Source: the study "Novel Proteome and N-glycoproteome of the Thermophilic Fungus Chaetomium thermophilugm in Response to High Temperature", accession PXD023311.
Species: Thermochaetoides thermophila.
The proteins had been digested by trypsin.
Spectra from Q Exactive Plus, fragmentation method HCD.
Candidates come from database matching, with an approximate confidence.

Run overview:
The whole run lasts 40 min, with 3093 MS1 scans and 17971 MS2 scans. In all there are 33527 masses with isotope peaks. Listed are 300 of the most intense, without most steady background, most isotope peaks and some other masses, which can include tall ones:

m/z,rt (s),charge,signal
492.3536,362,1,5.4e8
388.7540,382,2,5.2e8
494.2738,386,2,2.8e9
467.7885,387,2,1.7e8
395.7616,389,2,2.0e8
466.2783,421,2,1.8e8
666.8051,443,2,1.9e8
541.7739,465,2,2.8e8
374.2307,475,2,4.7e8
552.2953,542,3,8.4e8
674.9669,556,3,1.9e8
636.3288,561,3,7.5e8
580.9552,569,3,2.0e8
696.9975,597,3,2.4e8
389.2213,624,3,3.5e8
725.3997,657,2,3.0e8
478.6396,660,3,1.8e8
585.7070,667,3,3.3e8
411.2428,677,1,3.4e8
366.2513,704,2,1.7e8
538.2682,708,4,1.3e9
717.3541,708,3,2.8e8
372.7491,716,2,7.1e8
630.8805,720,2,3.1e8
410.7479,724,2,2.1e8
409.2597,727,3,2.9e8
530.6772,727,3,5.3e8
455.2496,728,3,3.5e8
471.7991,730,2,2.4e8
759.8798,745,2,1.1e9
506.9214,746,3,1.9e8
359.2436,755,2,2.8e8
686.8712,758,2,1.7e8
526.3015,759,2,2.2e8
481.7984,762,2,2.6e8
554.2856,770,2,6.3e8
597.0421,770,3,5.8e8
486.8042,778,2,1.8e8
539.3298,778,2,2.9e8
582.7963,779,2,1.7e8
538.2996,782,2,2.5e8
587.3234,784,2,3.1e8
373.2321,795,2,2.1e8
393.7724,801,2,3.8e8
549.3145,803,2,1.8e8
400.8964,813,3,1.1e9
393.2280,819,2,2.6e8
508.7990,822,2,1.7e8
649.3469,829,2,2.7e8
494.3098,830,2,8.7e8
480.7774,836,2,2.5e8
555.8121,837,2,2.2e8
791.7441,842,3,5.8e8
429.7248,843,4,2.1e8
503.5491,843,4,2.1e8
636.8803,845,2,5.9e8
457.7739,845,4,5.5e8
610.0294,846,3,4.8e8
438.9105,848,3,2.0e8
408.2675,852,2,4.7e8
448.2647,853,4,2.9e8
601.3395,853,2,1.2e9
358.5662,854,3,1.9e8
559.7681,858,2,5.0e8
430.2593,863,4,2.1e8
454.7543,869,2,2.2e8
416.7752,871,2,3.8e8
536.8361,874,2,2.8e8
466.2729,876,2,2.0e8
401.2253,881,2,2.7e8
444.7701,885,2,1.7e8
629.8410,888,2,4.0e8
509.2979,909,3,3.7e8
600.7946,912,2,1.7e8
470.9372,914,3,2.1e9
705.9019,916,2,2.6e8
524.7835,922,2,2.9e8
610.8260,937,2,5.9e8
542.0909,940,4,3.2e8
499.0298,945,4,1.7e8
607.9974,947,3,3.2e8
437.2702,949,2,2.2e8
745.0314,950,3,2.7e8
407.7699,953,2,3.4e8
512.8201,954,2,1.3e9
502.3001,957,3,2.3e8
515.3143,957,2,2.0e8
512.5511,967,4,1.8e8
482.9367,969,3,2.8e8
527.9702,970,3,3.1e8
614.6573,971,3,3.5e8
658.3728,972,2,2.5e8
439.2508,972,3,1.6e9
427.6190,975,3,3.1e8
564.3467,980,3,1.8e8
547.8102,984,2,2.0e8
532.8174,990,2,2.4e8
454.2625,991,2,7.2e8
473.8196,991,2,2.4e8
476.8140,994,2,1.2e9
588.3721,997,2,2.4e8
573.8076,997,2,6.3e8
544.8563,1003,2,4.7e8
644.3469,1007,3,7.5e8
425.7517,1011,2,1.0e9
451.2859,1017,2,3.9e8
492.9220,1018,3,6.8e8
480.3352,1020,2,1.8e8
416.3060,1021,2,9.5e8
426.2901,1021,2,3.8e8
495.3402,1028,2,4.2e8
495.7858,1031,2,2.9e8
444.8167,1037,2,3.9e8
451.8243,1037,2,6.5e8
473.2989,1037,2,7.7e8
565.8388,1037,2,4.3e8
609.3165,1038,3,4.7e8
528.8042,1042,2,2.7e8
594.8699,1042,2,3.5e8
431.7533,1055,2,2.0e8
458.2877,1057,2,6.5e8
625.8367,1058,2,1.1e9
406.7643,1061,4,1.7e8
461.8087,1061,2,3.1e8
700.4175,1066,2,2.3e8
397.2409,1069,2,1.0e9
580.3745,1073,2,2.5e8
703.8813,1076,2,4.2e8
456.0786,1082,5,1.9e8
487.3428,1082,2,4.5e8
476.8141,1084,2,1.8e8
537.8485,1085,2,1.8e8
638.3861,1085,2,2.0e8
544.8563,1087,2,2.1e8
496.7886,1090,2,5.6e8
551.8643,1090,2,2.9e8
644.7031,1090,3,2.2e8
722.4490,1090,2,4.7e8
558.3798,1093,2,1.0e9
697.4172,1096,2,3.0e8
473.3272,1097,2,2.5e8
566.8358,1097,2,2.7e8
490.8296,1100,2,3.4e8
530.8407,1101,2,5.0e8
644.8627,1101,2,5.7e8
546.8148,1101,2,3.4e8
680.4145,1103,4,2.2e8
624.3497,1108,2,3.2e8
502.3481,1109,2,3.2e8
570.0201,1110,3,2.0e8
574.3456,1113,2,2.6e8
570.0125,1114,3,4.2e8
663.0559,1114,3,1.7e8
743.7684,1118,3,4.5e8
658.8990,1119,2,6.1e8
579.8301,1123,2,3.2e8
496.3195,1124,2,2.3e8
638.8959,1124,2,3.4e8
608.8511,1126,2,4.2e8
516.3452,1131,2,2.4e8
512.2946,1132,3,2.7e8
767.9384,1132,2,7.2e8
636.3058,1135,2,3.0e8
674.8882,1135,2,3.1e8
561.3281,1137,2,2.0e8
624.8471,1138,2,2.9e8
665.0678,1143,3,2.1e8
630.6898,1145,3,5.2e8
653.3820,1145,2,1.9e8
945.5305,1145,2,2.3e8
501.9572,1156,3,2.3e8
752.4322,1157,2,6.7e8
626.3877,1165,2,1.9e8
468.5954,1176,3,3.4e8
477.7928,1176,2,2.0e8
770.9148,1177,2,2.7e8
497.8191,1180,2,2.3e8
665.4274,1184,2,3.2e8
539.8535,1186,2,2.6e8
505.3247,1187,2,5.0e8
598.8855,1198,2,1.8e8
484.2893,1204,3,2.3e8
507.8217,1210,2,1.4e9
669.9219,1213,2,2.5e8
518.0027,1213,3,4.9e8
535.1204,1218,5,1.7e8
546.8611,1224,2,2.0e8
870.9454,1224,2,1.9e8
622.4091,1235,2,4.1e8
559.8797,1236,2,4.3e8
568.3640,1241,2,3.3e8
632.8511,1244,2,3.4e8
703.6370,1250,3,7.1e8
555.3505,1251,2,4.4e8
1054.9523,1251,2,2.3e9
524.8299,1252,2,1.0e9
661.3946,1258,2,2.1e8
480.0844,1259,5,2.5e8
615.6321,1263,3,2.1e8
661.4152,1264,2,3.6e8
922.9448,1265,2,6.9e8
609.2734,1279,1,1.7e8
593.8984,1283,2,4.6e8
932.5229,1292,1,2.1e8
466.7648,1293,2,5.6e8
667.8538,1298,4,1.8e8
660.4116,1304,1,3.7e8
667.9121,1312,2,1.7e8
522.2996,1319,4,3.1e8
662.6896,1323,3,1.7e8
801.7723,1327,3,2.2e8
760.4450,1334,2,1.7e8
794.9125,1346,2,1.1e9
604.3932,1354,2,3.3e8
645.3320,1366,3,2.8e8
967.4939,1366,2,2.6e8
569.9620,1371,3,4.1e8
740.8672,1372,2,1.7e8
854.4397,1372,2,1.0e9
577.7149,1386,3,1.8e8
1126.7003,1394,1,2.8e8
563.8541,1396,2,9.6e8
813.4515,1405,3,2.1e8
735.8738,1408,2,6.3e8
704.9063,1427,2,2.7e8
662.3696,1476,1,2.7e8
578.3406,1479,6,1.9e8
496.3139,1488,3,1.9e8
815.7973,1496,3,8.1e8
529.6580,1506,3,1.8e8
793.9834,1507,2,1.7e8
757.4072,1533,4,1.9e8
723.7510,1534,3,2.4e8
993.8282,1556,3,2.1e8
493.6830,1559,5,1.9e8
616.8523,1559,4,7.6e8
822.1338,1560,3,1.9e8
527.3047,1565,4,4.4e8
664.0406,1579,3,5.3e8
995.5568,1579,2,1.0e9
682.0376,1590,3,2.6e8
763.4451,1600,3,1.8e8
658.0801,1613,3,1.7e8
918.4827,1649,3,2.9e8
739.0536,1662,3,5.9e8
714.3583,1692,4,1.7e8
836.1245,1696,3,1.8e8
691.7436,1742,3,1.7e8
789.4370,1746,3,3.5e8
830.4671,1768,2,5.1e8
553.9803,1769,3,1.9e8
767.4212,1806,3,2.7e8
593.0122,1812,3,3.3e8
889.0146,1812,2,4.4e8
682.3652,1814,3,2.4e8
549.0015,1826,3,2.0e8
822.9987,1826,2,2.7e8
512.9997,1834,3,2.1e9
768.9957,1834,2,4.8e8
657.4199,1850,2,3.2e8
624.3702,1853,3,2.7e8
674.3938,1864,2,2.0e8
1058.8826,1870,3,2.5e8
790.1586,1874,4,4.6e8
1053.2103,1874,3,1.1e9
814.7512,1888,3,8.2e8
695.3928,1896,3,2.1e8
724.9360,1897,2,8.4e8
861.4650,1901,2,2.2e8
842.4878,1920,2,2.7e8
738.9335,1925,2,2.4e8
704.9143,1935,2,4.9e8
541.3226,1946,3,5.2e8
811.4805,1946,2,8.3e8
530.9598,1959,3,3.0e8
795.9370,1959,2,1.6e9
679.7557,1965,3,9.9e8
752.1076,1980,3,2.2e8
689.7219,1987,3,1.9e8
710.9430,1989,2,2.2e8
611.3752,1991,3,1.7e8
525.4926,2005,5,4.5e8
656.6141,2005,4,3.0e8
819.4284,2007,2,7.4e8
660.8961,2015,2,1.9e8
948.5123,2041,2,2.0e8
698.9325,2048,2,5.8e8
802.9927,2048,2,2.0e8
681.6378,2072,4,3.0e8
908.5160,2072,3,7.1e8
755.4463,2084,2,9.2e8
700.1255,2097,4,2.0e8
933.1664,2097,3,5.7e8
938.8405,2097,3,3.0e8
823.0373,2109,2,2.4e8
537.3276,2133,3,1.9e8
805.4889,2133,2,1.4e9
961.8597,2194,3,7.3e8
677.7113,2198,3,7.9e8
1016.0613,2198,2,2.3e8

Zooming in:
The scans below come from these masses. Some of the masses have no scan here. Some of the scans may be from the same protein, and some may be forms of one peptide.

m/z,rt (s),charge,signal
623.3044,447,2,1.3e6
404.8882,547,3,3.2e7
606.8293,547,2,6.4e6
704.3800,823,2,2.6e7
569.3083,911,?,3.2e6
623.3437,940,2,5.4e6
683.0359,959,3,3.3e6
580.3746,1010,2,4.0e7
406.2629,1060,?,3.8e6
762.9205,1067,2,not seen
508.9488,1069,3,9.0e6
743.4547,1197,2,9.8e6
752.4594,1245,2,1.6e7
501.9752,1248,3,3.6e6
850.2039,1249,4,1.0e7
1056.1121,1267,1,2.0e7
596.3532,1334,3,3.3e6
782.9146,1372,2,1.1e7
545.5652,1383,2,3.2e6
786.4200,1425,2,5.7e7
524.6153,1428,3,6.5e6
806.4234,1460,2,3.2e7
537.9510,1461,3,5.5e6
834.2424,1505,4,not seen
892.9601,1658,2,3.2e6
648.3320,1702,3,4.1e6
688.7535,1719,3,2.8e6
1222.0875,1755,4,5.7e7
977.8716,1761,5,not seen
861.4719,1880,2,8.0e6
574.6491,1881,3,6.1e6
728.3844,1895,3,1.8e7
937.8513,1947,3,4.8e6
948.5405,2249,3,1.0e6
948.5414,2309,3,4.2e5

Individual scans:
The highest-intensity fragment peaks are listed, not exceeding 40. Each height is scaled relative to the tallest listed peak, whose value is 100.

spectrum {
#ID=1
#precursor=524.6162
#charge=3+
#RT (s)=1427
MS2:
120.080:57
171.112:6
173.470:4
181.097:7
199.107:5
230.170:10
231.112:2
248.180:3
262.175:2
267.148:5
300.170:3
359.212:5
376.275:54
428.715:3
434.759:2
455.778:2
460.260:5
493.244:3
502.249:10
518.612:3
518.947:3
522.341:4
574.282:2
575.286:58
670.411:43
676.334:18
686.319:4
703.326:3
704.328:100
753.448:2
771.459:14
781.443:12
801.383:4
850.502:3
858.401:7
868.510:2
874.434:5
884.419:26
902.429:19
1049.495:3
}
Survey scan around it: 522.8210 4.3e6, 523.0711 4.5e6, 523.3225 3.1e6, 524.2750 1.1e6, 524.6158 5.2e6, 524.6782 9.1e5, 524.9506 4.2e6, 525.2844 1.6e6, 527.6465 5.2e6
Interpreted peaks: 376.275 = y1, 262.175 = y2²⁺, 670.411 = y3, 771.459 = y4, 868.510 = y5, 434.759 = y5²⁺, 359.212 = b1, 460.260 = b2, 575.286 = b3, 704.328 = b4, 801.383 = b5, 902.429 = b6, 1049.495 = b7, 753.448 = y4-H2O, 850.502 = y5-H2O, 686.319 = b4-H2O, 884.419 = b6-H2O, 676.334 = a4, 874.434 = a6, 518.612 = precursor-H2O³⁺, 171.112 = int PT-CO, 181.097 = int PT-H2O, 199.107 = int PT, 493.244 = int PTFF, 120.080 = imm F, 230.170 = cleaved tag, 518.947 = precursor-H2O³⁺ M+1
Suggested sequence: (+229.16)-ETDEPTFFK(+229.16), very strong

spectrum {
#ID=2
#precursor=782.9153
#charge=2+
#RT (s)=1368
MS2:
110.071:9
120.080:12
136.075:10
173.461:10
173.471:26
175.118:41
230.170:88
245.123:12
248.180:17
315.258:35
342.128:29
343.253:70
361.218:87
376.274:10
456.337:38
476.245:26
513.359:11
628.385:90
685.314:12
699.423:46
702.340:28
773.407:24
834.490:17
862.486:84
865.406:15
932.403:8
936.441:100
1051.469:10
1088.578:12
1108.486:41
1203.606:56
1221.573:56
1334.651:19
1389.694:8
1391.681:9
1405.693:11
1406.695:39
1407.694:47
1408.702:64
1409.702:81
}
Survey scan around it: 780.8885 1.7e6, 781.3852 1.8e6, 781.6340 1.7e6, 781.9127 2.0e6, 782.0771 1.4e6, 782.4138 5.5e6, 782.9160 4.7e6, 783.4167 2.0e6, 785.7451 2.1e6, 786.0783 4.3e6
Interpreted peaks: 175.118 = y1, 361.218 = y3, 476.245 = y4, 702.340 = y6, 865.406 = y7, 936.441 = y8, 1051.469 = y9, 1108.486 = y10, 1221.573 = y11, 343.253 = b1, 456.337 = b2, 513.359 = b3, 628.385 = b4, 699.423 = b5, 862.486 = b6, 1088.578 = b8, 1203.606 = b9, 1389.694 = b11, 245.123 = y2-NH3, 685.314 = y6-NH3, 315.258 = a1, 834.490 = a6, 773.407 = precursor-H2O²⁺, 342.128 = int PED, 136.075 = imm Y, 230.170 = cleaved tag
Suggested sequence: (+229.16)-LLGDAYPEDVSR selected as M+1, very strong

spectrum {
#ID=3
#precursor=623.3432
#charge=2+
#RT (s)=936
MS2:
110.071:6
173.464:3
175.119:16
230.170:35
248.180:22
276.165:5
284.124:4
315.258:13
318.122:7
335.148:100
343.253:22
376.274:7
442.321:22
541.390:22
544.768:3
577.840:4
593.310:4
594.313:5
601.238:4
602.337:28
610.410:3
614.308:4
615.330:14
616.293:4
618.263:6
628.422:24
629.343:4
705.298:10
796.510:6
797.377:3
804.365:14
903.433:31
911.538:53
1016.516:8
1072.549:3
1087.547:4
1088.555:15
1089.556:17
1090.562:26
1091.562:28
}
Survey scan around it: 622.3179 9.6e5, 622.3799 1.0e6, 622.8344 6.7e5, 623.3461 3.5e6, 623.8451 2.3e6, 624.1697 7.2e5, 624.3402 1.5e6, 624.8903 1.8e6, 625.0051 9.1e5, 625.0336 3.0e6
Interpreted peaks: 175.119 = y1, 335.148 = y2, 618.263 = y5, 705.298 = y6, 804.365 = y7, 903.433 = y8, 343.253 = b1, 442.321 = b2, 541.390 = b3, 628.422 = b4, 796.510 = b6, 911.538 = b7, 318.122 = y2-NH3, 601.238 = y5-NH3, 610.410 = b4-H2O, 315.258 = a1, 284.124 = int PAD, 230.170 = cleaved tag
Suggested sequence: (+229.16)-IVVSPADC(+57.02)R, very strong

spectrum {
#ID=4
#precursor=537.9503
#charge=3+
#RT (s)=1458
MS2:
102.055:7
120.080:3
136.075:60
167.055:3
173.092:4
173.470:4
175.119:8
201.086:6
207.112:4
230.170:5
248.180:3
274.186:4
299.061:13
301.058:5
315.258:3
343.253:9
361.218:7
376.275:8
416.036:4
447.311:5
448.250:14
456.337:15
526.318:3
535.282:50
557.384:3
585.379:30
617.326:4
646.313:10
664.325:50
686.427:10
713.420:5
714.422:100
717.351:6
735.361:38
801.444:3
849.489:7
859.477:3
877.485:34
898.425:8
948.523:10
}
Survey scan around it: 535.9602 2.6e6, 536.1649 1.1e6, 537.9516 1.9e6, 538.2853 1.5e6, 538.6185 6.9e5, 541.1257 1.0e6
Interpreted peaks: 175.119 = y1, 274.186 = y2, 361.218 = y3, 448.250 = y4, 535.282 = y5, 664.325 = y6, 735.361 = y7, 898.425 = y8, 343.253 = b1, 456.337 = b2, 585.379 = b3, 714.422 = b4, 877.485 = b5, 948.523 = b6, 646.313 = y6-H2O, 717.351 = y7-H2O, 859.477 = b5-H2O, 315.258 = a1, 557.384 = a3, 686.427 = a4, 849.489 = a5, 173.092 = int AE-CO, 201.086 = int AE, 102.055 = imm E, 136.075 = imm Y, 230.170 = cleaved tag
Suggested sequence: (+229.16)-ILEEYAESSSVR, very strong

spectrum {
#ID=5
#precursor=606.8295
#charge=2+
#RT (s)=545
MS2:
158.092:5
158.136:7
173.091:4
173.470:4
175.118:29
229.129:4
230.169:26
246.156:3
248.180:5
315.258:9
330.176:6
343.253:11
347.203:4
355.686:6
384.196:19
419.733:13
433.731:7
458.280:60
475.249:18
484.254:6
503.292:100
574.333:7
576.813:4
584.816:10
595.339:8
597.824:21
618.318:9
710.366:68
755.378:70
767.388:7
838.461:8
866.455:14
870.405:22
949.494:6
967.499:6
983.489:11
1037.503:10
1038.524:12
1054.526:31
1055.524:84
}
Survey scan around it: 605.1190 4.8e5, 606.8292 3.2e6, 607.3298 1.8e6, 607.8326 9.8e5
Interpreted peaks: 175.118 = y1, 246.156 = y2, 347.203 = y3, 503.292 = y5, 618.318 = y6, 755.378 = y7, 870.405 = y8, 343.253 = b1, 458.280 = b2, 595.339 = b3, 710.366 = b4, 355.686 = b4²⁺, 767.388 = b5, 384.196 = b5²⁺, 866.455 = b6, 433.731 = b6²⁺, 967.499 = b7, 484.254 = b7²⁺, 158.092 = y1-NH3, 229.129 = y2-NH3, 330.176 = y3-NH3, 949.494 = b7-H2O, 475.249 = b7-H2O²⁺, 315.258 = a1, 838.461 = a6, 597.824 = precursor-H2O²⁺, 173.091 = int TA, 230.169 = cleaved tag
Suggested sequence: (+229.16)-LDHDGVTAR, very strong

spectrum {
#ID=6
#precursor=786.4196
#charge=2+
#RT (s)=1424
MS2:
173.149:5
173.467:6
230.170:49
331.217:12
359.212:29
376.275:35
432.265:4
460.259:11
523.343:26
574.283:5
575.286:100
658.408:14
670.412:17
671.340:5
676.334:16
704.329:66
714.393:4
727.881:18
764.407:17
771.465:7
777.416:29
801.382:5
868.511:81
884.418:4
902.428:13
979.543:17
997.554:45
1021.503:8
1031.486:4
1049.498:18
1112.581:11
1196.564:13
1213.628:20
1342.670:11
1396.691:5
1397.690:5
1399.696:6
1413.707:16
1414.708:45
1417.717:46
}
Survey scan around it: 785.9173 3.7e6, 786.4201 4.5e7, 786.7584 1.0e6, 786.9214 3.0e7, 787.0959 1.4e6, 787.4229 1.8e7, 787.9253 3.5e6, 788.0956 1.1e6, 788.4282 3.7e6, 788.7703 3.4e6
Same neutral mass as scan 1, at another charge and at about the same time. The peaks in common include that scan's b4, b5, b6, b7, y1, y3, y4 and y5.
Interpreted peaks: 376.275 = y1, 523.343 = y2, 670.412 = y3, 771.465 = y4, 868.511 = y5, 997.554 = y6, 1112.581 = y7, 1213.628 = y8, 359.212 = b1, 460.259 = b2, 575.286 = b3, 704.329 = b4, 801.382 = b5, 902.428 = b6, 1049.498 = b7, 1196.564 = b8, 979.543 = y6-H2O, 884.418 = b6-H2O, 1031.486 = b7-H2O, 331.217 = a1, 432.265 = a2, 676.334 = a4, 1021.503 = a7, 777.416 = precursor-H2O²⁺, 230.170 = cleaved tag
Suggested sequence: (+229.16)-ETDEPTFFK(+229.16), very strong

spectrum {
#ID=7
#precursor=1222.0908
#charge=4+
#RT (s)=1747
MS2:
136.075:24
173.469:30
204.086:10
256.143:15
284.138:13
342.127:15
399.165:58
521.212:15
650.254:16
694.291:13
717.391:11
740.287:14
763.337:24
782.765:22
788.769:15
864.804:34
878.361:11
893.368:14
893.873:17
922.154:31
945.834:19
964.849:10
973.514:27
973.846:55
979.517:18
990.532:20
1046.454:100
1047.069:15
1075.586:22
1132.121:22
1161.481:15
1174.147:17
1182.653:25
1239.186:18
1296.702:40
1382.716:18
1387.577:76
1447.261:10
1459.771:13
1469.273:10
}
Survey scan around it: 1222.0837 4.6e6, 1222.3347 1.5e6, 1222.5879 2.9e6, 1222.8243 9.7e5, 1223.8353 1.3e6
Interpreted peaks: 521.212 = y4, 650.254 = y5, 763.337 = y6, 878.361 = y7, 1046.454 = y9, 1161.481 = y10, 1387.577 = y12, 694.291 = y12²⁺, 893.368 = y15²⁺, 990.532 = b13²⁺, 1047.069 = b14²⁺, 1075.586 = b15²⁺, 717.391 = b15³⁺, 1132.121 = b16²⁺, 1182.653 = b17²⁺, 788.769 = b17³⁺, 1239.186 = b18²⁺, 1296.702 = b19²⁺, 864.804 = b19³⁺, 1382.716 = b21²⁺, 922.154 = b21³⁺, 945.834 = b22³⁺, 979.517 = b23³⁺, 1459.771 = b23-H2O²⁺, 256.143 = int PW-CO, 284.138 = int PW, 342.127 = int DPE, 399.165 = int PWD, 740.287 = int PWDPED, 136.075 = imm Y, 893.873 = y15²⁺ M+1
Suggested sequence: (+229.16)-VYREEFK(+229.16)PTQGGEIGITLN(+0.98)GDATYPWDPEDPADIEAC(+57.02)DR selected as M+1, strong

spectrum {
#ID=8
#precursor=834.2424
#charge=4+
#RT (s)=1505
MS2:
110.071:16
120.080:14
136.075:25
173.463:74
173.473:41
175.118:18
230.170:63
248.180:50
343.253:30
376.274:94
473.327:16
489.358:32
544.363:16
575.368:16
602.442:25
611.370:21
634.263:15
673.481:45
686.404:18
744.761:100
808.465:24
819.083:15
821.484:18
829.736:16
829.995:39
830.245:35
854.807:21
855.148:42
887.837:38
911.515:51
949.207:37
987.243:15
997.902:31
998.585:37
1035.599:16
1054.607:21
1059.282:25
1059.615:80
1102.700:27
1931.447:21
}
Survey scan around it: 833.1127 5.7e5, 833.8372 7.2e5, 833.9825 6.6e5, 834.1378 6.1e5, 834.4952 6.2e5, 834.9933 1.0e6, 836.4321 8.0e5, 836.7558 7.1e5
Interpreted peaks: 376.274 = y1, 489.358 = y2, 602.442 = y3, 673.481 = y4, 1102.700 = y8, 821.484 = y16³⁺, 997.902 = y21³⁺, 343.253 = b1, 808.465 = b10²⁺, 744.761 = b14³⁺, 854.807 = b17³⁺, 887.837 = b18³⁺, 911.515 = b19³⁺, 949.207 = b20³⁺, 829.736 = precursor-H2O⁴⁺, 829.995 = precursor-NH3⁴⁺, 230.170 = cleaved tag, 830.245 = precursor-NH3⁴⁺ M+1, 855.148 = b17³⁺ M+1
Suggested sequence: (+229.16)-IVTSIEQK(+229.16)EESK(+229.16)GN(+0.98)TTQVALIK(+229.16), weak; or (+229.16)-IVTSIEQ(+0.98)K(+229.16)EESK(+229.16)GNTTQVALIK(+229.16), very weak; or (+229.16)-IVTSIEQK(+229.16)EESK(+229.16)GNTTQVALIK(+229.16) selected as M+1, very weak

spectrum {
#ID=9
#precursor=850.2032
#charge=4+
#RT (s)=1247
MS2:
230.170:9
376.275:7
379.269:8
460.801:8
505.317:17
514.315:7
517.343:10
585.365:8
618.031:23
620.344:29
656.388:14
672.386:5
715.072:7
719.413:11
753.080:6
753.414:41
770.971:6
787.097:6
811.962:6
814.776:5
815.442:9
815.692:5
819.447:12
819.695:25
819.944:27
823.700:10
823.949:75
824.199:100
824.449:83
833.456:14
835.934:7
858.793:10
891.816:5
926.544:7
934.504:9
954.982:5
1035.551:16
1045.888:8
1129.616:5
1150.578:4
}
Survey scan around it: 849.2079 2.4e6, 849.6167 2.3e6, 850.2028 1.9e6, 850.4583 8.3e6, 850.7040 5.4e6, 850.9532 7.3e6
Interpreted peaks: 376.275 = y1, 505.317 = y2, 620.344 = y3, 719.413 = y4, 833.456 = y5, 934.504 = y6, 1035.551 = y7, 1150.578 = y8, 815.442 = y5-H2O, 230.170 = cleaved tag
Suggested sequence: (+229.16)-ERK(+229.16)VAYLYDMIDYQDTTNVDEK(+229.16) selected as M+1, strong

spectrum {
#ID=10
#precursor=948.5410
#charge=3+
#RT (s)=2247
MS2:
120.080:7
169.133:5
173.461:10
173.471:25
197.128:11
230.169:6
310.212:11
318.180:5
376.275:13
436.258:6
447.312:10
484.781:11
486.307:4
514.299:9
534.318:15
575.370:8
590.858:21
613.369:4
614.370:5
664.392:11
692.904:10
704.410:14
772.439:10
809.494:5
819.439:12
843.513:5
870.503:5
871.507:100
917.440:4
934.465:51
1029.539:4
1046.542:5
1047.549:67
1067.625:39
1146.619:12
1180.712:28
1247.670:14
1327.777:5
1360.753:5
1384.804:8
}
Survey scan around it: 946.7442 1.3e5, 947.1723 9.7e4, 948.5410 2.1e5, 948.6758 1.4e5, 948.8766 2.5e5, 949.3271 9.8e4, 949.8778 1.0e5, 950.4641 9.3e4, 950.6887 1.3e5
Interpreted peaks: 376.275 = y1, 447.312 = y2, 575.370 = y3, 704.410 = y4, 819.439 = y5, 934.465 = y6, 1047.549 = y7, 1146.619 = y8, 1247.670 = y9, 1360.753 = y10, 614.370 = b4, 772.439 = b6, 871.507 = b7, 1067.625 = b9, 1180.712 = b10, 1327.777 = b11, 1384.804 = b12, 917.440 = y6-NH3, 1029.539 = y7-H2O, 843.513 = a7, 169.133 = int VP-CO, 197.128 = int VP, 310.212 = int PVI, 318.180 = int IFG, 514.299 = int PVIFG, 613.369 = int PVIFGV, 120.080 = imm F, 230.169 = cleaved tag
Suggested sequence: (+229.16)-VGLDTGVPVIFGVLTVLN(+0.98)DEQAK(+229.16), very strong

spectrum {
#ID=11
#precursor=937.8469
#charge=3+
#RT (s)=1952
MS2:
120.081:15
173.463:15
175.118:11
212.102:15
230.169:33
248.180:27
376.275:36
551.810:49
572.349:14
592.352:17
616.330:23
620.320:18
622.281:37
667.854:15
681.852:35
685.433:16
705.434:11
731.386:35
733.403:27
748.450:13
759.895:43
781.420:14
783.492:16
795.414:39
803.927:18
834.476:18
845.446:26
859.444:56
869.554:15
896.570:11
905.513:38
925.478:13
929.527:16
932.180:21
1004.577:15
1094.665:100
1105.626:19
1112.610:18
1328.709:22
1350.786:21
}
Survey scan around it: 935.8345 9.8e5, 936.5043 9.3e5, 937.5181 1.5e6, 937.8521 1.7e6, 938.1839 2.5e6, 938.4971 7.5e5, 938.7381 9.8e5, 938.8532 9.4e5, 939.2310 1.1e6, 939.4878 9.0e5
Interpreted peaks: 175.118 = y1, 572.349 = y5, 685.433 = y6, 869.554 = y8, 1094.665 = y10, 1350.786 = y13, 551.810 = b6²⁺, 616.330 = b7²⁺, 681.852 = b8²⁺, 731.386 = b9²⁺, 759.895 = b10²⁺, 795.414 = b11²⁺, 859.444 = b12²⁺, 932.180 = precursor-NH3³⁺, 230.169 = cleaved tag
Suggested sequence: (+229.16)-DGEK(+229.16)VDEMVGAQPQALLGLLNR, very strong

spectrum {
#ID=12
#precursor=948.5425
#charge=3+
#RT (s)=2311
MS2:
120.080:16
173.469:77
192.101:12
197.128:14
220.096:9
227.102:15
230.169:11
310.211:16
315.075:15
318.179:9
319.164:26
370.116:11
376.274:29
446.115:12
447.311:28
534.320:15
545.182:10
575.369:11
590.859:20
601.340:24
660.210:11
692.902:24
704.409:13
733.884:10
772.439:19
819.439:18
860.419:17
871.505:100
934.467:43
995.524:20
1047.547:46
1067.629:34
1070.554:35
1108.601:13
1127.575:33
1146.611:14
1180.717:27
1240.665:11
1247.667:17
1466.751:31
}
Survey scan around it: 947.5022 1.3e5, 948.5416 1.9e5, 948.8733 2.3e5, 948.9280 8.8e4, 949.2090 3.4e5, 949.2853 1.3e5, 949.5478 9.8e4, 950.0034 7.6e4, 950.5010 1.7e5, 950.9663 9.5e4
The same precursor as scan 10. The peaks in common include scan 10's y2, y3, y4, y5, y6, y7, y8 and y9.
Interpreted peaks: 376.274 = y1, 447.311 = y2, 575.369 = y3, 704.409 = y4, 819.439 = y5, 934.467 = y6, 1047.547 = y7, 1146.611 = y8, 1247.667 = y9, 772.439 = b6, 871.505 = b7, 1067.629 = b9, 1180.717 = b10, 197.128 = int VP, 310.211 = int PVI, 318.179 = int IFG, 120.080 = imm F, 230.169 = cleaved tag
Suggested sequence: (+229.16)-VGLDTGVPVIFGVLTVLN(+0.98)DEQAK(+229.16), very strong

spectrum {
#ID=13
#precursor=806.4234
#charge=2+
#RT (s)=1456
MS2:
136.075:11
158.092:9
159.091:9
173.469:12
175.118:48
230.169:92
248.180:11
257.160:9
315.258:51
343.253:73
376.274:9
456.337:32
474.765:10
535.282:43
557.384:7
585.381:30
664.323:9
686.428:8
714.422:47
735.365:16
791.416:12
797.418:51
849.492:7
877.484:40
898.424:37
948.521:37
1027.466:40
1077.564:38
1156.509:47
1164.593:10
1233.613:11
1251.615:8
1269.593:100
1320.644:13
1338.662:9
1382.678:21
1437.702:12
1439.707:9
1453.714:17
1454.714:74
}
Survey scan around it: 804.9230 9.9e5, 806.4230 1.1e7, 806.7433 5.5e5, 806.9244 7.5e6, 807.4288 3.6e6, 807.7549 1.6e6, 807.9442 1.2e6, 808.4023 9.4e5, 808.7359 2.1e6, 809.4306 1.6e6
Same neutral mass as scan 4, at another charge and at about the same time. Shared peaks include scan 4's b4, b5, b6, y1, y5, y6, y7 and y8.
Interpreted peaks: 175.118 = y1, 535.282 = y5, 664.323 = y6, 735.365 = y7, 898.424 = y8, 1027.466 = y9, 1156.509 = y10, 1269.593 = y11, 343.253 = b1, 456.337 = b2, 585.381 = b3, 714.422 = b4, 877.484 = b5, 948.521 = b6, 1077.564 = b7, 1164.593 = b8, 1338.662 = b10, 158.092 = y1-NH3, 257.160 = y2-NH3, 1233.613 = b9-H2O, 1320.644 = b10-H2O, 315.258 = a1, 557.384 = a3, 686.428 = a4, 849.492 = a5, 797.418 = precursor-H2O²⁺, 136.075 = imm Y, 230.169 = cleaved tag
Suggested sequence: (+229.16)-ILEEYAESSSVR, very strong

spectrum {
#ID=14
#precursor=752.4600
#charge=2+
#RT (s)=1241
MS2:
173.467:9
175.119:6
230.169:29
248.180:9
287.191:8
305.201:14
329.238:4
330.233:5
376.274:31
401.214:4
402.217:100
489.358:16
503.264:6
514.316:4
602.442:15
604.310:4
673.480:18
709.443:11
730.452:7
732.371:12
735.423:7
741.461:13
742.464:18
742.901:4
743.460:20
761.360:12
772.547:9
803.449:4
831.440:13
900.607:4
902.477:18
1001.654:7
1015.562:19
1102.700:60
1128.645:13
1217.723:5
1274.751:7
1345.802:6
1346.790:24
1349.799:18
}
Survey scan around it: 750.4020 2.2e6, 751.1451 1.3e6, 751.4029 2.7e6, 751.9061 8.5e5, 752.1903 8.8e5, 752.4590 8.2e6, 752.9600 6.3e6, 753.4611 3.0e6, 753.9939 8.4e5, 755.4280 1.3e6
Interpreted peaks: 376.274 = y1, 489.358 = y2, 602.442 = y3, 673.480 = y4, 772.547 = y5, 900.607 = y6, 1001.654 = y7, 1102.700 = y8, 1217.723 = y9, 287.191 = b1, 402.217 = b2, 503.264 = b3, 604.310 = b4, 732.371 = b5, 831.440 = b6, 902.477 = b7, 1015.562 = b8, 1128.645 = b9, 803.449 = a6, 743.460 = precursor-H2O²⁺, 230.169 = cleaved tag
Suggested sequence: (+229.16)-GN(+0.98)TTQVALIK(+229.16), very strong

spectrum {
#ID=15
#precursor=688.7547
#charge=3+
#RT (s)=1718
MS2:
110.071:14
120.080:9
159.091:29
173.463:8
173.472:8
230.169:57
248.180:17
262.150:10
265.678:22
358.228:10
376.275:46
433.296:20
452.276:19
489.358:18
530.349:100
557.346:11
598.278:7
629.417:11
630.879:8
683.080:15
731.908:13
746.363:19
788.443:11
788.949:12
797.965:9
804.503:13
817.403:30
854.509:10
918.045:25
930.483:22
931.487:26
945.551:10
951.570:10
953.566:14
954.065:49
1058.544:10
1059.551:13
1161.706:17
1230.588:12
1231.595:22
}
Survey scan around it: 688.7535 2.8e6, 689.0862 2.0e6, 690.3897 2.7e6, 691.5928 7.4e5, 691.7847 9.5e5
Interpreted peaks: 376.275 = y1, 489.358 = y2, 804.503 = y5, 951.570 = y6, 1161.706 = y8, 358.228 = b1, 452.276 = b3²⁺, 557.346 = b5²⁺, 630.879 = b6²⁺, 731.908 = b8²⁺, 788.443 = b9²⁺, 683.080 = precursor-NH3³⁺, 120.080 = imm F, 230.169 = cleaved tag, 788.949 = b9²⁺ M+1
Suggested sequence: (+229.16)-QM(+57.02)K(+229.16)PLFDSLIK(+229.16), strong

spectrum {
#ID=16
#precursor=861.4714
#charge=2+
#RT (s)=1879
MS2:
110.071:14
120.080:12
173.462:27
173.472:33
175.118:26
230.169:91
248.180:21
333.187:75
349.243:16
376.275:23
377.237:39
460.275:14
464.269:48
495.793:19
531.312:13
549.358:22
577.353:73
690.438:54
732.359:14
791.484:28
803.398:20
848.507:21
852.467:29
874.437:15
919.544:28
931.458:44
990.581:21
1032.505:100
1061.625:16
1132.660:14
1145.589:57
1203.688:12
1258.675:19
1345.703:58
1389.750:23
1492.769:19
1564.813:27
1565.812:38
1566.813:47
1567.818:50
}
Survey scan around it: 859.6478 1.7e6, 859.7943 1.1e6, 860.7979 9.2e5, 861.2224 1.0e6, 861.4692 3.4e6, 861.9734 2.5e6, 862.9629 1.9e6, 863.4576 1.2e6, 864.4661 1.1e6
Interpreted peaks: 175.118 = y1, 333.187 = y3, 732.359 = y8, 803.398 = y9, 874.437 = y10, 931.458 = y11, 1032.505 = y12, 1145.589 = y13, 1258.675 = y14, 1345.703 = y15, 377.237 = b1, 464.269 = b2, 577.353 = b3, 690.438 = b4, 791.484 = b5, 848.507 = b6, 919.544 = b7, 990.581 = b8, 1061.625 = b9, 1132.660 = b10, 1203.688 = b11, 1389.750 = b13, 349.243 = a1, 549.358 = a3, 852.467 = precursor-H2O²⁺, 120.080 = imm F, 230.169 = cleaved tag
Suggested sequence: (+229.16)-FSLITGAAAAAADASR, very strong

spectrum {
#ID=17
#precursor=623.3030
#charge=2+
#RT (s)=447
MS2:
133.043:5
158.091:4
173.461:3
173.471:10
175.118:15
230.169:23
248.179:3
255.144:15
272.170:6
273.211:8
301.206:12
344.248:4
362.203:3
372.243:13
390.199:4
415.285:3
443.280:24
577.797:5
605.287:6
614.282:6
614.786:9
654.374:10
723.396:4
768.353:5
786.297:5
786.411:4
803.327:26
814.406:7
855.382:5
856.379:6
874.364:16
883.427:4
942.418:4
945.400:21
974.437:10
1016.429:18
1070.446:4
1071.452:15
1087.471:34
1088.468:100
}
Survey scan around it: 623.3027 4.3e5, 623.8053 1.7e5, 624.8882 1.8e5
Interpreted peaks: 175.118 = y1, 272.170 = y2, 803.327 = y6, 874.364 = y7, 945.400 = y8, 301.206 = b1, 372.243 = b2, 443.280 = b3, 654.374 = b5, 814.406 = b6, 974.437 = b7, 158.091 = y1-NH3, 255.144 = y2-NH3, 786.297 = y6-NH3, 273.211 = a1, 344.248 = a2, 415.285 = a3, 786.411 = a6, 614.786 = precursor-NH3²⁺, 133.043 = imm C(cam), 230.169 = cleaved tag
Suggested sequence: (+229.16)-AAAPNC(+57.02)C(+57.02)PR, very strong

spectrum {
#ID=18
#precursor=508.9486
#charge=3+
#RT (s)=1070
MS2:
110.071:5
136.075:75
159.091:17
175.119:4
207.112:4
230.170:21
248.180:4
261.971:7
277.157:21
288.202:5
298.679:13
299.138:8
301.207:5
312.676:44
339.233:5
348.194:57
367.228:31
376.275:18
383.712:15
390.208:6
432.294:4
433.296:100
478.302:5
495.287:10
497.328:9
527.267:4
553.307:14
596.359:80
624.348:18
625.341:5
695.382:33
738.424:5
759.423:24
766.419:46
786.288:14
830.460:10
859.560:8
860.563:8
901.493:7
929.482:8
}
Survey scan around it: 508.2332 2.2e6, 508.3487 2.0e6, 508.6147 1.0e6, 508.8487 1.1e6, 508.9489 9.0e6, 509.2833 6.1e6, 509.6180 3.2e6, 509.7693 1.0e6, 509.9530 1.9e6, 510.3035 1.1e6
Interpreted peaks: 376.275 = y1, 433.296 = y2, 596.359 = y3, 759.423 = y4, 830.460 = y5, 901.493 = y6, 367.228 = b1, 553.307 = b2, 277.157 = b2²⁺, 624.348 = b3, 312.676 = b3²⁺, 695.382 = b4, 348.194 = b4²⁺, 766.419 = b5, 383.712 = b5²⁺, 929.482 = b6, 339.233 = a1, 738.424 = a5, 110.071 = imm H, 136.075 = imm Y, 159.091 = imm W, 230.170 = cleaved tag
Suggested sequence: (+229.16)-HWAAAYYGK(+229.16), very strong

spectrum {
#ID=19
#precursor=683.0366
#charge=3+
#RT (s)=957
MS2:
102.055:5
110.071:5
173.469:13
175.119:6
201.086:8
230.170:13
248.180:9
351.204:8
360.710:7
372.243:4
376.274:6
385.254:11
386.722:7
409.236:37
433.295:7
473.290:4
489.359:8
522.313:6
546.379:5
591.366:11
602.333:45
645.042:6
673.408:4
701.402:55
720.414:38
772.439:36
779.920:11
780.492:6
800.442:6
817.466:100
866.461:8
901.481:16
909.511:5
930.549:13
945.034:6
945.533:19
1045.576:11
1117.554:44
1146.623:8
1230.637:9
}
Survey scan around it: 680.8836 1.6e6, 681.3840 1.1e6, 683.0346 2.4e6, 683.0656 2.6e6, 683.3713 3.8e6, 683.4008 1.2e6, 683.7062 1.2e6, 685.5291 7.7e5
Interpreted peaks: 175.119 = y1, 385.254 = y3, 522.313 = y4, 720.414 = y6, 360.710 = y6²⁺, 817.466 = y7, 409.236 = y7²⁺, 930.549 = y8, 1045.576 = y9, 1146.623 = y10, 372.243 = b2, 473.290 = b3, 602.333 = b4, 701.402 = b5, 772.439 = b6, 901.481 = b7, 1117.554 = b9, 1230.637 = b10, 800.442 = y7-NH3, 673.408 = a5, 201.086 = int AQ(+0.98), 102.055 = imm E, 110.071 = imm H, 230.170 = cleaved tag
Suggested sequence: (+229.16)-AATEVAQ(+0.98)TDLPPTHPIR, very strong

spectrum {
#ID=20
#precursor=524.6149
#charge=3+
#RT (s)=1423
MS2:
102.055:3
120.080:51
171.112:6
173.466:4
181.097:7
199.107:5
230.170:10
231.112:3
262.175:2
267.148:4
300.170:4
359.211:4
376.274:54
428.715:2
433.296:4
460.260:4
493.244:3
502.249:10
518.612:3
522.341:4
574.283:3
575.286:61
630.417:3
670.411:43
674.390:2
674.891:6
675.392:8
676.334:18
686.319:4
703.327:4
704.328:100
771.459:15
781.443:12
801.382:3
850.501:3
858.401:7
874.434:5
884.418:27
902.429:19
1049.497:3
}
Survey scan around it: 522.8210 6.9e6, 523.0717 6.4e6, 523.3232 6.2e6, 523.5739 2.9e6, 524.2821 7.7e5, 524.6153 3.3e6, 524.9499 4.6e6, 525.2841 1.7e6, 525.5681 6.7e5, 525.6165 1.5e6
The same neutral mass as scan 6, at another charge and at about the same time. Recurring here: scan 6's b3, b4, b5, b6, b7, y1, y3 and y4.
Interpreted peaks: 376.274 = y1, 262.175 = y2²⁺, 670.411 = y3, 771.459 = y4, 359.211 = b1, 460.260 = b2, 575.286 = b3, 704.328 = b4, 801.382 = b5, 902.429 = b6, 1049.497 = b7, 850.501 = y5-H2O, 686.319 = b4-H2O, 884.418 = b6-H2O, 676.334 = a4, 874.434 = a6, 518.612 = precursor-H2O³⁺, 171.112 = int PT-CO, 181.097 = int PT-H2O, 199.107 = int PT, 493.244 = int PTFF, 102.055 = imm E, 120.080 = imm F, 230.170 = cleaved tag
Suggested sequence: (+229.16)-ETDEPTFFK(+229.16), very strong

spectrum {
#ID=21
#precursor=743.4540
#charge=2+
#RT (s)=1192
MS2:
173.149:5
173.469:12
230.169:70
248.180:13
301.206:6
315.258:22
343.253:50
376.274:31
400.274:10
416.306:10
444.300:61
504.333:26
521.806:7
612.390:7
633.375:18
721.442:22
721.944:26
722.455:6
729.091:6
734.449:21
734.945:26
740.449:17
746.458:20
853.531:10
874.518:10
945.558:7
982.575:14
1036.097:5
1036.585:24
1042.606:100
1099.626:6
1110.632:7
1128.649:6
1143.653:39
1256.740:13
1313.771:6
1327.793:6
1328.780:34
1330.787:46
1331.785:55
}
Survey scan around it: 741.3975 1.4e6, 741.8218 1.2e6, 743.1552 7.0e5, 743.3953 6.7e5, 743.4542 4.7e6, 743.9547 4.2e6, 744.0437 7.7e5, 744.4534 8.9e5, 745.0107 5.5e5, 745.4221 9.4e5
Interpreted peaks: 376.274 = y1, 504.333 = y2, 633.375 = y3, 746.458 = y4, 874.518 = y5, 945.558 = y6, 1042.606 = y7, 521.806 = y7²⁺, 1143.653 = y8, 343.253 = b1, 444.300 = b2, 612.390 = b4, 740.449 = b5, 853.531 = b6, 982.575 = b7, 1110.632 = b8, 315.258 = a1, 416.306 = a2, 734.449 = precursor-H2O²⁺, 734.945 = precursor-NH3²⁺, 230.169 = cleaved tag
Suggested sequence: (+229.16)-LTPAQLEQK(+229.16), very strong

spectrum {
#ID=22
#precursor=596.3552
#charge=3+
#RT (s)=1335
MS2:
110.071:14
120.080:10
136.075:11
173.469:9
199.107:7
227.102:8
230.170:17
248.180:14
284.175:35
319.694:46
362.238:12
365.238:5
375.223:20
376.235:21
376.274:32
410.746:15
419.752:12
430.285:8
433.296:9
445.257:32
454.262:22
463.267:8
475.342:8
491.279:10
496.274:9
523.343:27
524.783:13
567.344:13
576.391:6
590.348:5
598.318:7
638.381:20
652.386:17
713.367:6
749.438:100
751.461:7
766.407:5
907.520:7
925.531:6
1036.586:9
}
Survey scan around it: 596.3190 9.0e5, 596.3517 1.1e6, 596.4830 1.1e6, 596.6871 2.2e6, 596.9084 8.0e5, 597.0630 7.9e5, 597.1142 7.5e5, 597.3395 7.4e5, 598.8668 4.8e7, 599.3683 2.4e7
Interpreted peaks: 376.274 = y1, 523.343 = y2, 652.386 = y3, 749.438 = y4, 375.223 = y4²⁺, 1036.586 = y7, 430.285 = b2, 567.344 = b3, 284.175 = b3²⁺, 638.381 = b4, 319.694 = b4²⁺, 751.461 = b5, 376.235 = b5²⁺, 419.752 = b6²⁺, 925.531 = b7, 463.267 = b7²⁺, 410.746 = b6-H2O²⁺, 907.520 = b7-H2O, 454.262 = b7-H2O²⁺, 590.348 = precursor-H2O³⁺, 199.107 = int PE-CO, 227.102 = int PE, 110.071 = imm H, 120.080 = imm F, 230.170 = cleaved tag
Suggested sequence: (+229.16)-TVHAISSLPEFK(+229.16), very strong

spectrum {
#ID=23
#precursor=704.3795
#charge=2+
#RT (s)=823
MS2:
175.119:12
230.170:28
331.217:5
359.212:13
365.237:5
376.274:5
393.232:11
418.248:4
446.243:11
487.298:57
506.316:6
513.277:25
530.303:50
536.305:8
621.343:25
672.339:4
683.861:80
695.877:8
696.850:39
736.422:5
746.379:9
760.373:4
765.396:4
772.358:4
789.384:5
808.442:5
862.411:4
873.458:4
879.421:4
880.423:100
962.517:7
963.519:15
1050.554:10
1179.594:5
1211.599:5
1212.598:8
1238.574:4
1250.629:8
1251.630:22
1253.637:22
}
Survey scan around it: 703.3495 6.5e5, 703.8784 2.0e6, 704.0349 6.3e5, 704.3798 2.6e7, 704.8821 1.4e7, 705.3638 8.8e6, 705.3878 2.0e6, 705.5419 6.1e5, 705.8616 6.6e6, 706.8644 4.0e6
Interpreted peaks: 376.274 = y1, 536.305 = y2, 736.422 = y4, 962.517 = y6, 359.212 = b1, 446.243 = b2, 672.339 = b4, 331.217 = a1, 418.248 = a2, 230.170 = cleaved tag
Suggested sequence: (+229.16)-ESPESIC(+57.02)K(+229.16), strong

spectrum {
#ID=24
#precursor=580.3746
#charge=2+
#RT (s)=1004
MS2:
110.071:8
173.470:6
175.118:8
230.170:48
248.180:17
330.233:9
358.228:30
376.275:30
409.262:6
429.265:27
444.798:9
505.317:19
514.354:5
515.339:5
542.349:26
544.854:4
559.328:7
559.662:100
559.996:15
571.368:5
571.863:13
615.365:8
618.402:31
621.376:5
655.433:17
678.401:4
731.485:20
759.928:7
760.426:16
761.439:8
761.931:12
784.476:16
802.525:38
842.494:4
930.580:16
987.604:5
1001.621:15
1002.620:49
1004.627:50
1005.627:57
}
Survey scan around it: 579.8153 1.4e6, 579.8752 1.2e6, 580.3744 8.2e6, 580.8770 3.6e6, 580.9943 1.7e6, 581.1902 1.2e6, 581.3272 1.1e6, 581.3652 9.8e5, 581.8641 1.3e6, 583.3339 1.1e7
Interpreted peaks: 376.275 = y1, 505.317 = y2, 618.402 = y3, 731.485 = y4, 429.265 = b3, 542.349 = b4, 655.433 = b5, 784.476 = b6, 514.354 = a4, 571.368 = precursor-H2O²⁺, 571.863 = precursor-NH3²⁺, 230.170 = cleaved tag
Suggested sequence: (+229.16)-AAGLLEK(+229.16), strong

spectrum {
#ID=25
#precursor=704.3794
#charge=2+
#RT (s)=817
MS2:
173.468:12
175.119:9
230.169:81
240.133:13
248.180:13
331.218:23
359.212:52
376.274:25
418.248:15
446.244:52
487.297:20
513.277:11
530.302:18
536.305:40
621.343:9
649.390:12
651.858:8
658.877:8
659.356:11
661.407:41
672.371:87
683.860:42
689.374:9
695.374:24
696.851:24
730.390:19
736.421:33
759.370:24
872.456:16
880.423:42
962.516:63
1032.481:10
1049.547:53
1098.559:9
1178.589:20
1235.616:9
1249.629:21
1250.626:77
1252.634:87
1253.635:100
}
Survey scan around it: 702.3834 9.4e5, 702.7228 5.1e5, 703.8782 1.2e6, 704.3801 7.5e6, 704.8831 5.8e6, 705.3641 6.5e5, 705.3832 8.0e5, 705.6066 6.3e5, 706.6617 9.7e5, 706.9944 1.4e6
Same precursor as scan 23 and at about the same time. Shared peaks include that scan's b1, b2, y1, y2, y4 and y6.
Interpreted peaks: 376.274 = y1, 536.305 = y2, 649.390 = y3, 736.421 = y4, 962.516 = y6, 1049.547 = y7, 359.212 = b1, 446.244 = b2, 759.370 = b5, 872.456 = b6, 1032.481 = b7, 331.218 = a1, 418.248 = a2, 695.374 = precursor-H2O²⁺, 230.169 = cleaved tag
Suggested sequence: (+229.16)-ESPESIC(+57.02)K(+229.16), very strong

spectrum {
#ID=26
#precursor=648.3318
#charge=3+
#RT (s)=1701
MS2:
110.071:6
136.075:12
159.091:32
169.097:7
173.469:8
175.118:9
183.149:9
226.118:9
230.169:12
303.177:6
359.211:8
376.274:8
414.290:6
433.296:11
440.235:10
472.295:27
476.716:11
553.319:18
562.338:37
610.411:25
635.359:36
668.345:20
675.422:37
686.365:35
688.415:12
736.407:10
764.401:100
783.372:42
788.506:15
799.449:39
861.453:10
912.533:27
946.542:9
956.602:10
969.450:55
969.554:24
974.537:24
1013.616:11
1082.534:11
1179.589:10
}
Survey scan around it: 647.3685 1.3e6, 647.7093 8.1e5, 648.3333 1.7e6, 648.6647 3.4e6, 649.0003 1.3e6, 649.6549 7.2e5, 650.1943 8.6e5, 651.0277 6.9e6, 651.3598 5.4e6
Interpreted peaks: 175.118 = y1, 303.177 = y2, 440.235 = y3, 553.319 = y4, 668.345 = y5, 783.372 = y6, 969.450 = y7, 1082.534 = y8, 1179.589 = y9, 359.211 = b1, 472.295 = b2, 635.359 = b3, 764.401 = b4, 861.453 = b5, 974.537 = b6, 476.716 = y7-NH3²⁺, 736.407 = a4, 946.542 = a6, 110.071 = imm H, 136.075 = imm Y, 159.091 = imm W, 230.169 = cleaved tag
Suggested sequence: (+229.16)-ELYEPLWDDLHQR, very strong

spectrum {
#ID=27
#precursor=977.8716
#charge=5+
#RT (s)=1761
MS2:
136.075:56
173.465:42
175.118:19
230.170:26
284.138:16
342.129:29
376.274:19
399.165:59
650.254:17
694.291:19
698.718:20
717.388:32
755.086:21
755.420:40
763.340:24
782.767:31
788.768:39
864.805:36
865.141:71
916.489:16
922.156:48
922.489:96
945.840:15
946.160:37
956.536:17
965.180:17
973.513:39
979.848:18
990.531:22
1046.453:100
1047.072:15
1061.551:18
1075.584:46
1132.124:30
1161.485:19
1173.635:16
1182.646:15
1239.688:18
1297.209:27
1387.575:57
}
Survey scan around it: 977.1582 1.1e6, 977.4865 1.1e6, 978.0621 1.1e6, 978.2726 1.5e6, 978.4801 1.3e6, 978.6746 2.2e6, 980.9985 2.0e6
Interpreted peaks: 175.118 = y1, 650.254 = y5, 763.340 = y6, 1046.453 = y9, 1161.485 = y10, 1387.575 = y12, 694.291 = y12²⁺, 990.531 = b13²⁺, 1047.072 = b14²⁺, 1075.584 = b15²⁺, 717.388 = b15³⁺, 1132.124 = b16²⁺, 755.086 = b16³⁺, 1182.646 = b17²⁺, 788.768 = b17³⁺, 864.805 = b19³⁺, 922.156 = b21³⁺, 945.840 = b22³⁺, 1173.635 = b17-H2O²⁺, 284.138 = int PW, 342.129 = int DPE, 399.165 = int PWD, 136.075 = imm Y, 230.170 = cleaved tag, 755.420 = b16³⁺ M+1, 865.141 = b19³⁺ M+1, 922.489 = b21³⁺ M+1
Suggested sequence: (+229.16)-VYREEFK(+229.16)PTQGGEIGITLN(+0.98)GDATYPWDPEDPADIEAC(+57.02)DR selected as M+1, moderate; or (+229.16)-VYREEFK(+229.16)PTQGGEIGITLNGDATYPWDPEDPADIEAC(+57.02)DR selected as M+2, very weak
The 1 Da shift has two readings: isotope or deamidation.

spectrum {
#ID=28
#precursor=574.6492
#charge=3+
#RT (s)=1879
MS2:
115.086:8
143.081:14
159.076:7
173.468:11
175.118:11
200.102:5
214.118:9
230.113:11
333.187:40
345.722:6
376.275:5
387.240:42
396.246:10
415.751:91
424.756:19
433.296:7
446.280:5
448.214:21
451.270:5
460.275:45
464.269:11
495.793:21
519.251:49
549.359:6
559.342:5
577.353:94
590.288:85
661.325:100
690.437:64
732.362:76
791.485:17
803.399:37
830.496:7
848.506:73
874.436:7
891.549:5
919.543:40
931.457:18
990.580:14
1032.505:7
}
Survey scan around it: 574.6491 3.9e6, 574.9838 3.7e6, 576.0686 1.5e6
Same neutral mass as scan 16, in a different charge state and at about the same time. The peaks in common include that scan's b8, y1, y3, y8, y9, y10, y11 and y12.
Interpreted peaks: 175.118 = y1, 333.187 = y3, 448.214 = y4, 519.251 = y5, 590.288 = y6, 661.325 = y7, 732.362 = y8, 803.399 = y9, 874.436 = y10, 931.457 = y11, 1032.505 = y12, 464.269 = b2, 577.353 = b3, 690.437 = b4, 791.485 = b5, 848.506 = b6, 919.543 = b7, 990.580 = b8, 559.342 = b3-H2O, 830.496 = b6-H2O, 549.359 = a3, 891.549 = a7, 115.086 = int AA-CO, 143.081 = int AA, 159.076 = int TG, 200.102 = int GAA, 214.118 = int AAA, 230.113 = int TGA
Suggested sequence: (+229.16)-FSLITGAAAAAADASR, very strong

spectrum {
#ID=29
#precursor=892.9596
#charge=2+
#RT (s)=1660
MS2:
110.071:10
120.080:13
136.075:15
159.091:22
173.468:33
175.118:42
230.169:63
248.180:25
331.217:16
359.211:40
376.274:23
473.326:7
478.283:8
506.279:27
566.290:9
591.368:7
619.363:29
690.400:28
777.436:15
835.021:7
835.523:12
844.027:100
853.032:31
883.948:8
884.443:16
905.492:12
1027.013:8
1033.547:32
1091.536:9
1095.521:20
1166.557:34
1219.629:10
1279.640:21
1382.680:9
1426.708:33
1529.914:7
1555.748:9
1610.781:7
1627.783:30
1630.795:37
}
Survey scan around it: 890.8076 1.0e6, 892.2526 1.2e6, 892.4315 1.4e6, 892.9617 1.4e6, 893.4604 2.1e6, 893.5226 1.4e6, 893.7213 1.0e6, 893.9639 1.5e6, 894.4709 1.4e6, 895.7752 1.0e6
Interpreted peaks: 175.118 = y1, 566.290 = y4, 1095.521 = y8, 1166.557 = y9, 1279.640 = y10, 1426.708 = y11, 359.211 = b1, 506.279 = b2, 619.363 = b3, 690.400 = b4, 777.436 = b5, 905.492 = b6, 1033.547 = b7, 1219.629 = b8, 1382.680 = b9, 331.217 = a1, 478.283 = a2, 591.368 = a3, 883.948 = precursor-H2O²⁺, 884.443 = precursor-NH3²⁺, 120.080 = imm F, 136.075 = imm Y, 159.091 = imm W, 230.169 = cleaved tag
Suggested sequence: (+229.16)-EFLASQQWYVER, very strong

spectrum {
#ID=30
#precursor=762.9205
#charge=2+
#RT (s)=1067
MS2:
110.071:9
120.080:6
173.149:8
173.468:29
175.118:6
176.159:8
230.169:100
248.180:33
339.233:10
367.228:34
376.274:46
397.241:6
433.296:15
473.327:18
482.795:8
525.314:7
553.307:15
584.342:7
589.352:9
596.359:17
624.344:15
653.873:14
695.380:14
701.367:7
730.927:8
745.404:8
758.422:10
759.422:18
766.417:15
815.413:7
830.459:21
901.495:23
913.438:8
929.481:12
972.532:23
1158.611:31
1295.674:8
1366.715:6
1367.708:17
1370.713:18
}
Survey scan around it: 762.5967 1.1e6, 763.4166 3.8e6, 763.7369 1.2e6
The same neutral mass as scan 18, at another charge and at about the same time. Shared peaks include that scan's b5, b6, y1, y2, y3, y4, y5 and y6.
Interpreted peaks: 376.274 = y1, 433.296 = y2, 596.359 = y3, 759.422 = y4, 830.459 = y5, 901.495 = y6, 972.532 = y7, 1158.611 = y8, 367.228 = b1, 553.307 = b2, 624.344 = b3, 695.380 = b4, 766.417 = b5, 929.481 = b6, 339.233 = a1, 525.314 = a2, 110.071 = imm H, 230.169 = cleaved tag
Suggested sequence: (+229.16)-HWAAAYYGK(+229.16), very strong

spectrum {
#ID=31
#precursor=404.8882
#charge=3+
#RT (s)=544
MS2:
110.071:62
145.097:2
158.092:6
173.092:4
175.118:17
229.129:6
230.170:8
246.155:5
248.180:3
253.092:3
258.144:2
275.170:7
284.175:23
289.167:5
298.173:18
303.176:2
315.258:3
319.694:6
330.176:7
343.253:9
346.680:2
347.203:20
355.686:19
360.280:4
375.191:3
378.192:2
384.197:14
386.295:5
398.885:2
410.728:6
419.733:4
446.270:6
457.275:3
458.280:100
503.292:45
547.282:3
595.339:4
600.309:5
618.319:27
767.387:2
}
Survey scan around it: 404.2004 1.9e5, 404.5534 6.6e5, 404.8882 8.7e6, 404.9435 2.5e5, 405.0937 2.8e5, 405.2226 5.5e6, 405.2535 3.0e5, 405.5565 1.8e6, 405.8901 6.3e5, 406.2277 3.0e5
The same neutral mass as scan 5, in a different charge state and at about the same time. Recurring here: that scan's b4²⁺, b5, b5²⁺, y1, y2, y3, y5 and y6.
Interpreted peaks: 175.118 = y1, 246.155 = y2, 347.203 = y3, 446.270 = y4, 503.292 = y5, 618.319 = y6, 378.192 = y7²⁺, 343.253 = b1, 458.280 = b2, 595.339 = b3, 298.173 = b3²⁺, 355.686 = b4²⁺, 767.387 = b5, 384.197 = b5²⁺, 158.092 = y1-NH3, 229.129 = y2-NH3, 330.176 = y3-NH3, 600.309 = y6-H2O, 289.167 = b3-H2O²⁺, 346.680 = b4-H2O²⁺, 375.191 = b5-H2O²⁺, 315.258 = a1, 398.885 = precursor-H2O³⁺, 145.097 = int TA-CO, 173.092 = int TA, 253.092 = int DH, 258.144 = int GVT, 110.071 = imm H, 230.170 = cleaved tag
Suggested sequence: (+229.16)-LDHDGVTAR, very strong

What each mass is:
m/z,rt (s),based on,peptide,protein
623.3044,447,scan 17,(+229.16)-AAAPNC(+57.02)C(+57.02)PR,Putative heat shock protein (G0S8C8)
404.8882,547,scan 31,(+229.16)-LDHDGVTAR,Putative heat shock protein (G0S8C8)
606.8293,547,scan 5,(+229.16)-LDHDGVTAR,Putative heat shock protein (G0S8C8)
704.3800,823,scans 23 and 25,(+229.16)-ESPESIC(+57.02)K(+229.16),phenylalanine--tRNA ligase (G0S5P2)
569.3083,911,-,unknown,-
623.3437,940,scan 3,(+229.16)-IVVSPADC(+57.02)R,PSD2
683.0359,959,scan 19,(+229.16)-AATEVAQ(+0.98)TDLPPTHPIR,Putative 14-3-3 protein (G0SBQ5)
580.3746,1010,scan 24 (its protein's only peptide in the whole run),(+229.16)-AAGLLEK(+229.16),Uridine nucleosidase-like protein (G0SDV6) (rests on one peptide)
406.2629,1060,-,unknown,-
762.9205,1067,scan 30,(+229.16)-HWAAAYYGK(+229.16),phenylalanine--tRNA ligase (G0S5P2)
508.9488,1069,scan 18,(+229.16)-HWAAAYYGK(+229.16),phenylalanine--tRNA ligase (G0S5P2)
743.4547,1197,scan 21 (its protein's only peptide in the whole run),(+229.16)-LTPAQLEQK(+229.16),Putative 20S pre-rRNA protein (G0SA85) (rests on one peptide)
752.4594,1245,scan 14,(+229.16)-GN(+0.98)TTQVALIK(+229.16),Putative 14-3-3 protein (G0SBQ5)
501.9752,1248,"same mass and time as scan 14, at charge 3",(+229.16)-GN(+0.98)TTQVALIK(+229.16),Putative 14-3-3 protein (G0SBQ5)
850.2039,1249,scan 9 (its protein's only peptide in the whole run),(+229.16)-ERK(+229.16)VAYLYDMIDYQDTTNVDEK(+229.16) selected as M+1,Putative mitochondrial peroxiredoxin prx1 protein (G0SAT5) (rests on one peptide)
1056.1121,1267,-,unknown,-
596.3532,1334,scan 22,(+229.16)-TVHAISSLPEFK(+229.16),Thioredoxin (G0S7P1)
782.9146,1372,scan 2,(+229.16)-LLGDAYPEDVSR selected as M+1,PSD2
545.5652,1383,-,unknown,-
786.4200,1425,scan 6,(+229.16)-ETDEPTFFK(+229.16),phenylalanine--tRNA ligase (G0S5P2)
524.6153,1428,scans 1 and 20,(+229.16)-ETDEPTFFK(+229.16),phenylalanine--tRNA ligase (G0S5P2)
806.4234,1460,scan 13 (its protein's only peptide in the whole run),(+229.16)-ILEEYAESSSVR,AIM41 (rests on one peptide)
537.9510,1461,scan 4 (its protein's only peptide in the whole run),(+229.16)-ILEEYAESSSVR,AIM41 (rests on one peptide)
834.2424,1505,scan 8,(+229.16)-IVTSIEQK(+229.16)EESK(+229.16)GN(+0.98)TTQVALIK(+229.16) (uncertain),"Putative 14-3-3 protein (G0SBQ5), if the peptide is right"
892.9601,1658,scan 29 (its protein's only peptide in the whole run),(+229.16)-EFLASQQWYVER,Putative mitochondrial chaperone protein (G0SC96) (rests on one peptide)
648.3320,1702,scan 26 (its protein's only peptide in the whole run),(+229.16)-ELYEPLWDDLHQR,AB hydrolase-1 domain-containing protein (G0RXU9) (rests on one peptide)
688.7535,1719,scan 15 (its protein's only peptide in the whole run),(+229.16)-QM(+57.02)K(+229.16)PLFDSLIK(+229.16),beta-glucosidase (G0SHK8) (rests on one peptide)
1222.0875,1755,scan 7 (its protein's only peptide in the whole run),(+229.16)-VYREEFK(+229.16)PTQGGEIGITLN(+0.98)GDATYPWDPEDPADIEAC(+57.02)DR selected as M+1,beta-glucosidase (G0SHK8) (rests on one peptide)
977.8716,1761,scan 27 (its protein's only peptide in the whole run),(+229.16)-VYREEFK(+229.16)PTQGGEIGITLN(+0.98)GDATYPWDPEDPADIEAC(+57.02)DR selected as M+1 (uncertain),beta-glucosidase (G0SHK8) (rests on one peptide)
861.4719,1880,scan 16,(+229.16)-FSLITGAAAAAADASR,PSD2
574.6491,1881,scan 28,(+229.16)-FSLITGAAAAAADASR,PSD2
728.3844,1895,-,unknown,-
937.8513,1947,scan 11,(+229.16)-DGEK(+229.16)VDEMVGAQPQALLGLLNR,Thioredoxin (G0S7P1)
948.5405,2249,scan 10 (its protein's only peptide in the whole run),(+229.16)-VGLDTGVPVIFGVLTVLN(+0.98)DEQAK(+229.16),"6,7-dimethyl-8-ribityllumazine synthase (G0S0J2) (rests on one peptide)"
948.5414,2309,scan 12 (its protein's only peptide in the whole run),(+229.16)-VGLDTGVPVIFGVLTVLN(+0.98)DEQAK(+229.16),"6,7-dimethyl-8-ribityllumazine synthase (G0S0J2) (rests on one peptide)"

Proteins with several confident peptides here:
- Scans 1, 6, 18, 20, 23, 25 and 30: 3 peptides of phenylalanine--tRNA ligase (CTHT_0024970, G0S5P2, Chaetomium thermophilum). These scans cover residues 314-321, 489-497 and 548-556 of its 604 residues.
- Scans 2, 3, 16 and 28: 3 peptides of Phosphatidylserine decarboxylase proenzyme 2 (PSD2, G0SDP0, Chaetomium thermophilum). These scans cover residues 185-200, 863-871 and 896-907 of its 1113 residues.
- Scans 5, 17 and 31: 2 peptides of Putative heat shock protein (CTHT_0021290, G0S8C8, Chaetomium thermophilum). These scans cover residues 40-48 and 225-233 of its 257 residues.
- Scans 7, 15 and 27: 2 peptides of beta-glucosidase (CTHT_0070390, G0SHK8, Chaetomium thermophilum). These scans cover residues 217-255 and 464-474 of its 500 residues.
- Scans 11 and 22: 2 peptides of Thioredoxin (CTHT_0037020, G0S7P1, Chaetomium thermophilum). These scans cover residues 2-13 and 84-105 of its 109 residues.
- Scans 14 and 19: 2 peptides of Putative 14-3-3 protein (CTHT_0054410, G0SBQ5, Chaetomium thermophilum). These scans cover residues 52-61 and 132-148 of its 240 residues. Scan 8 may belong here too.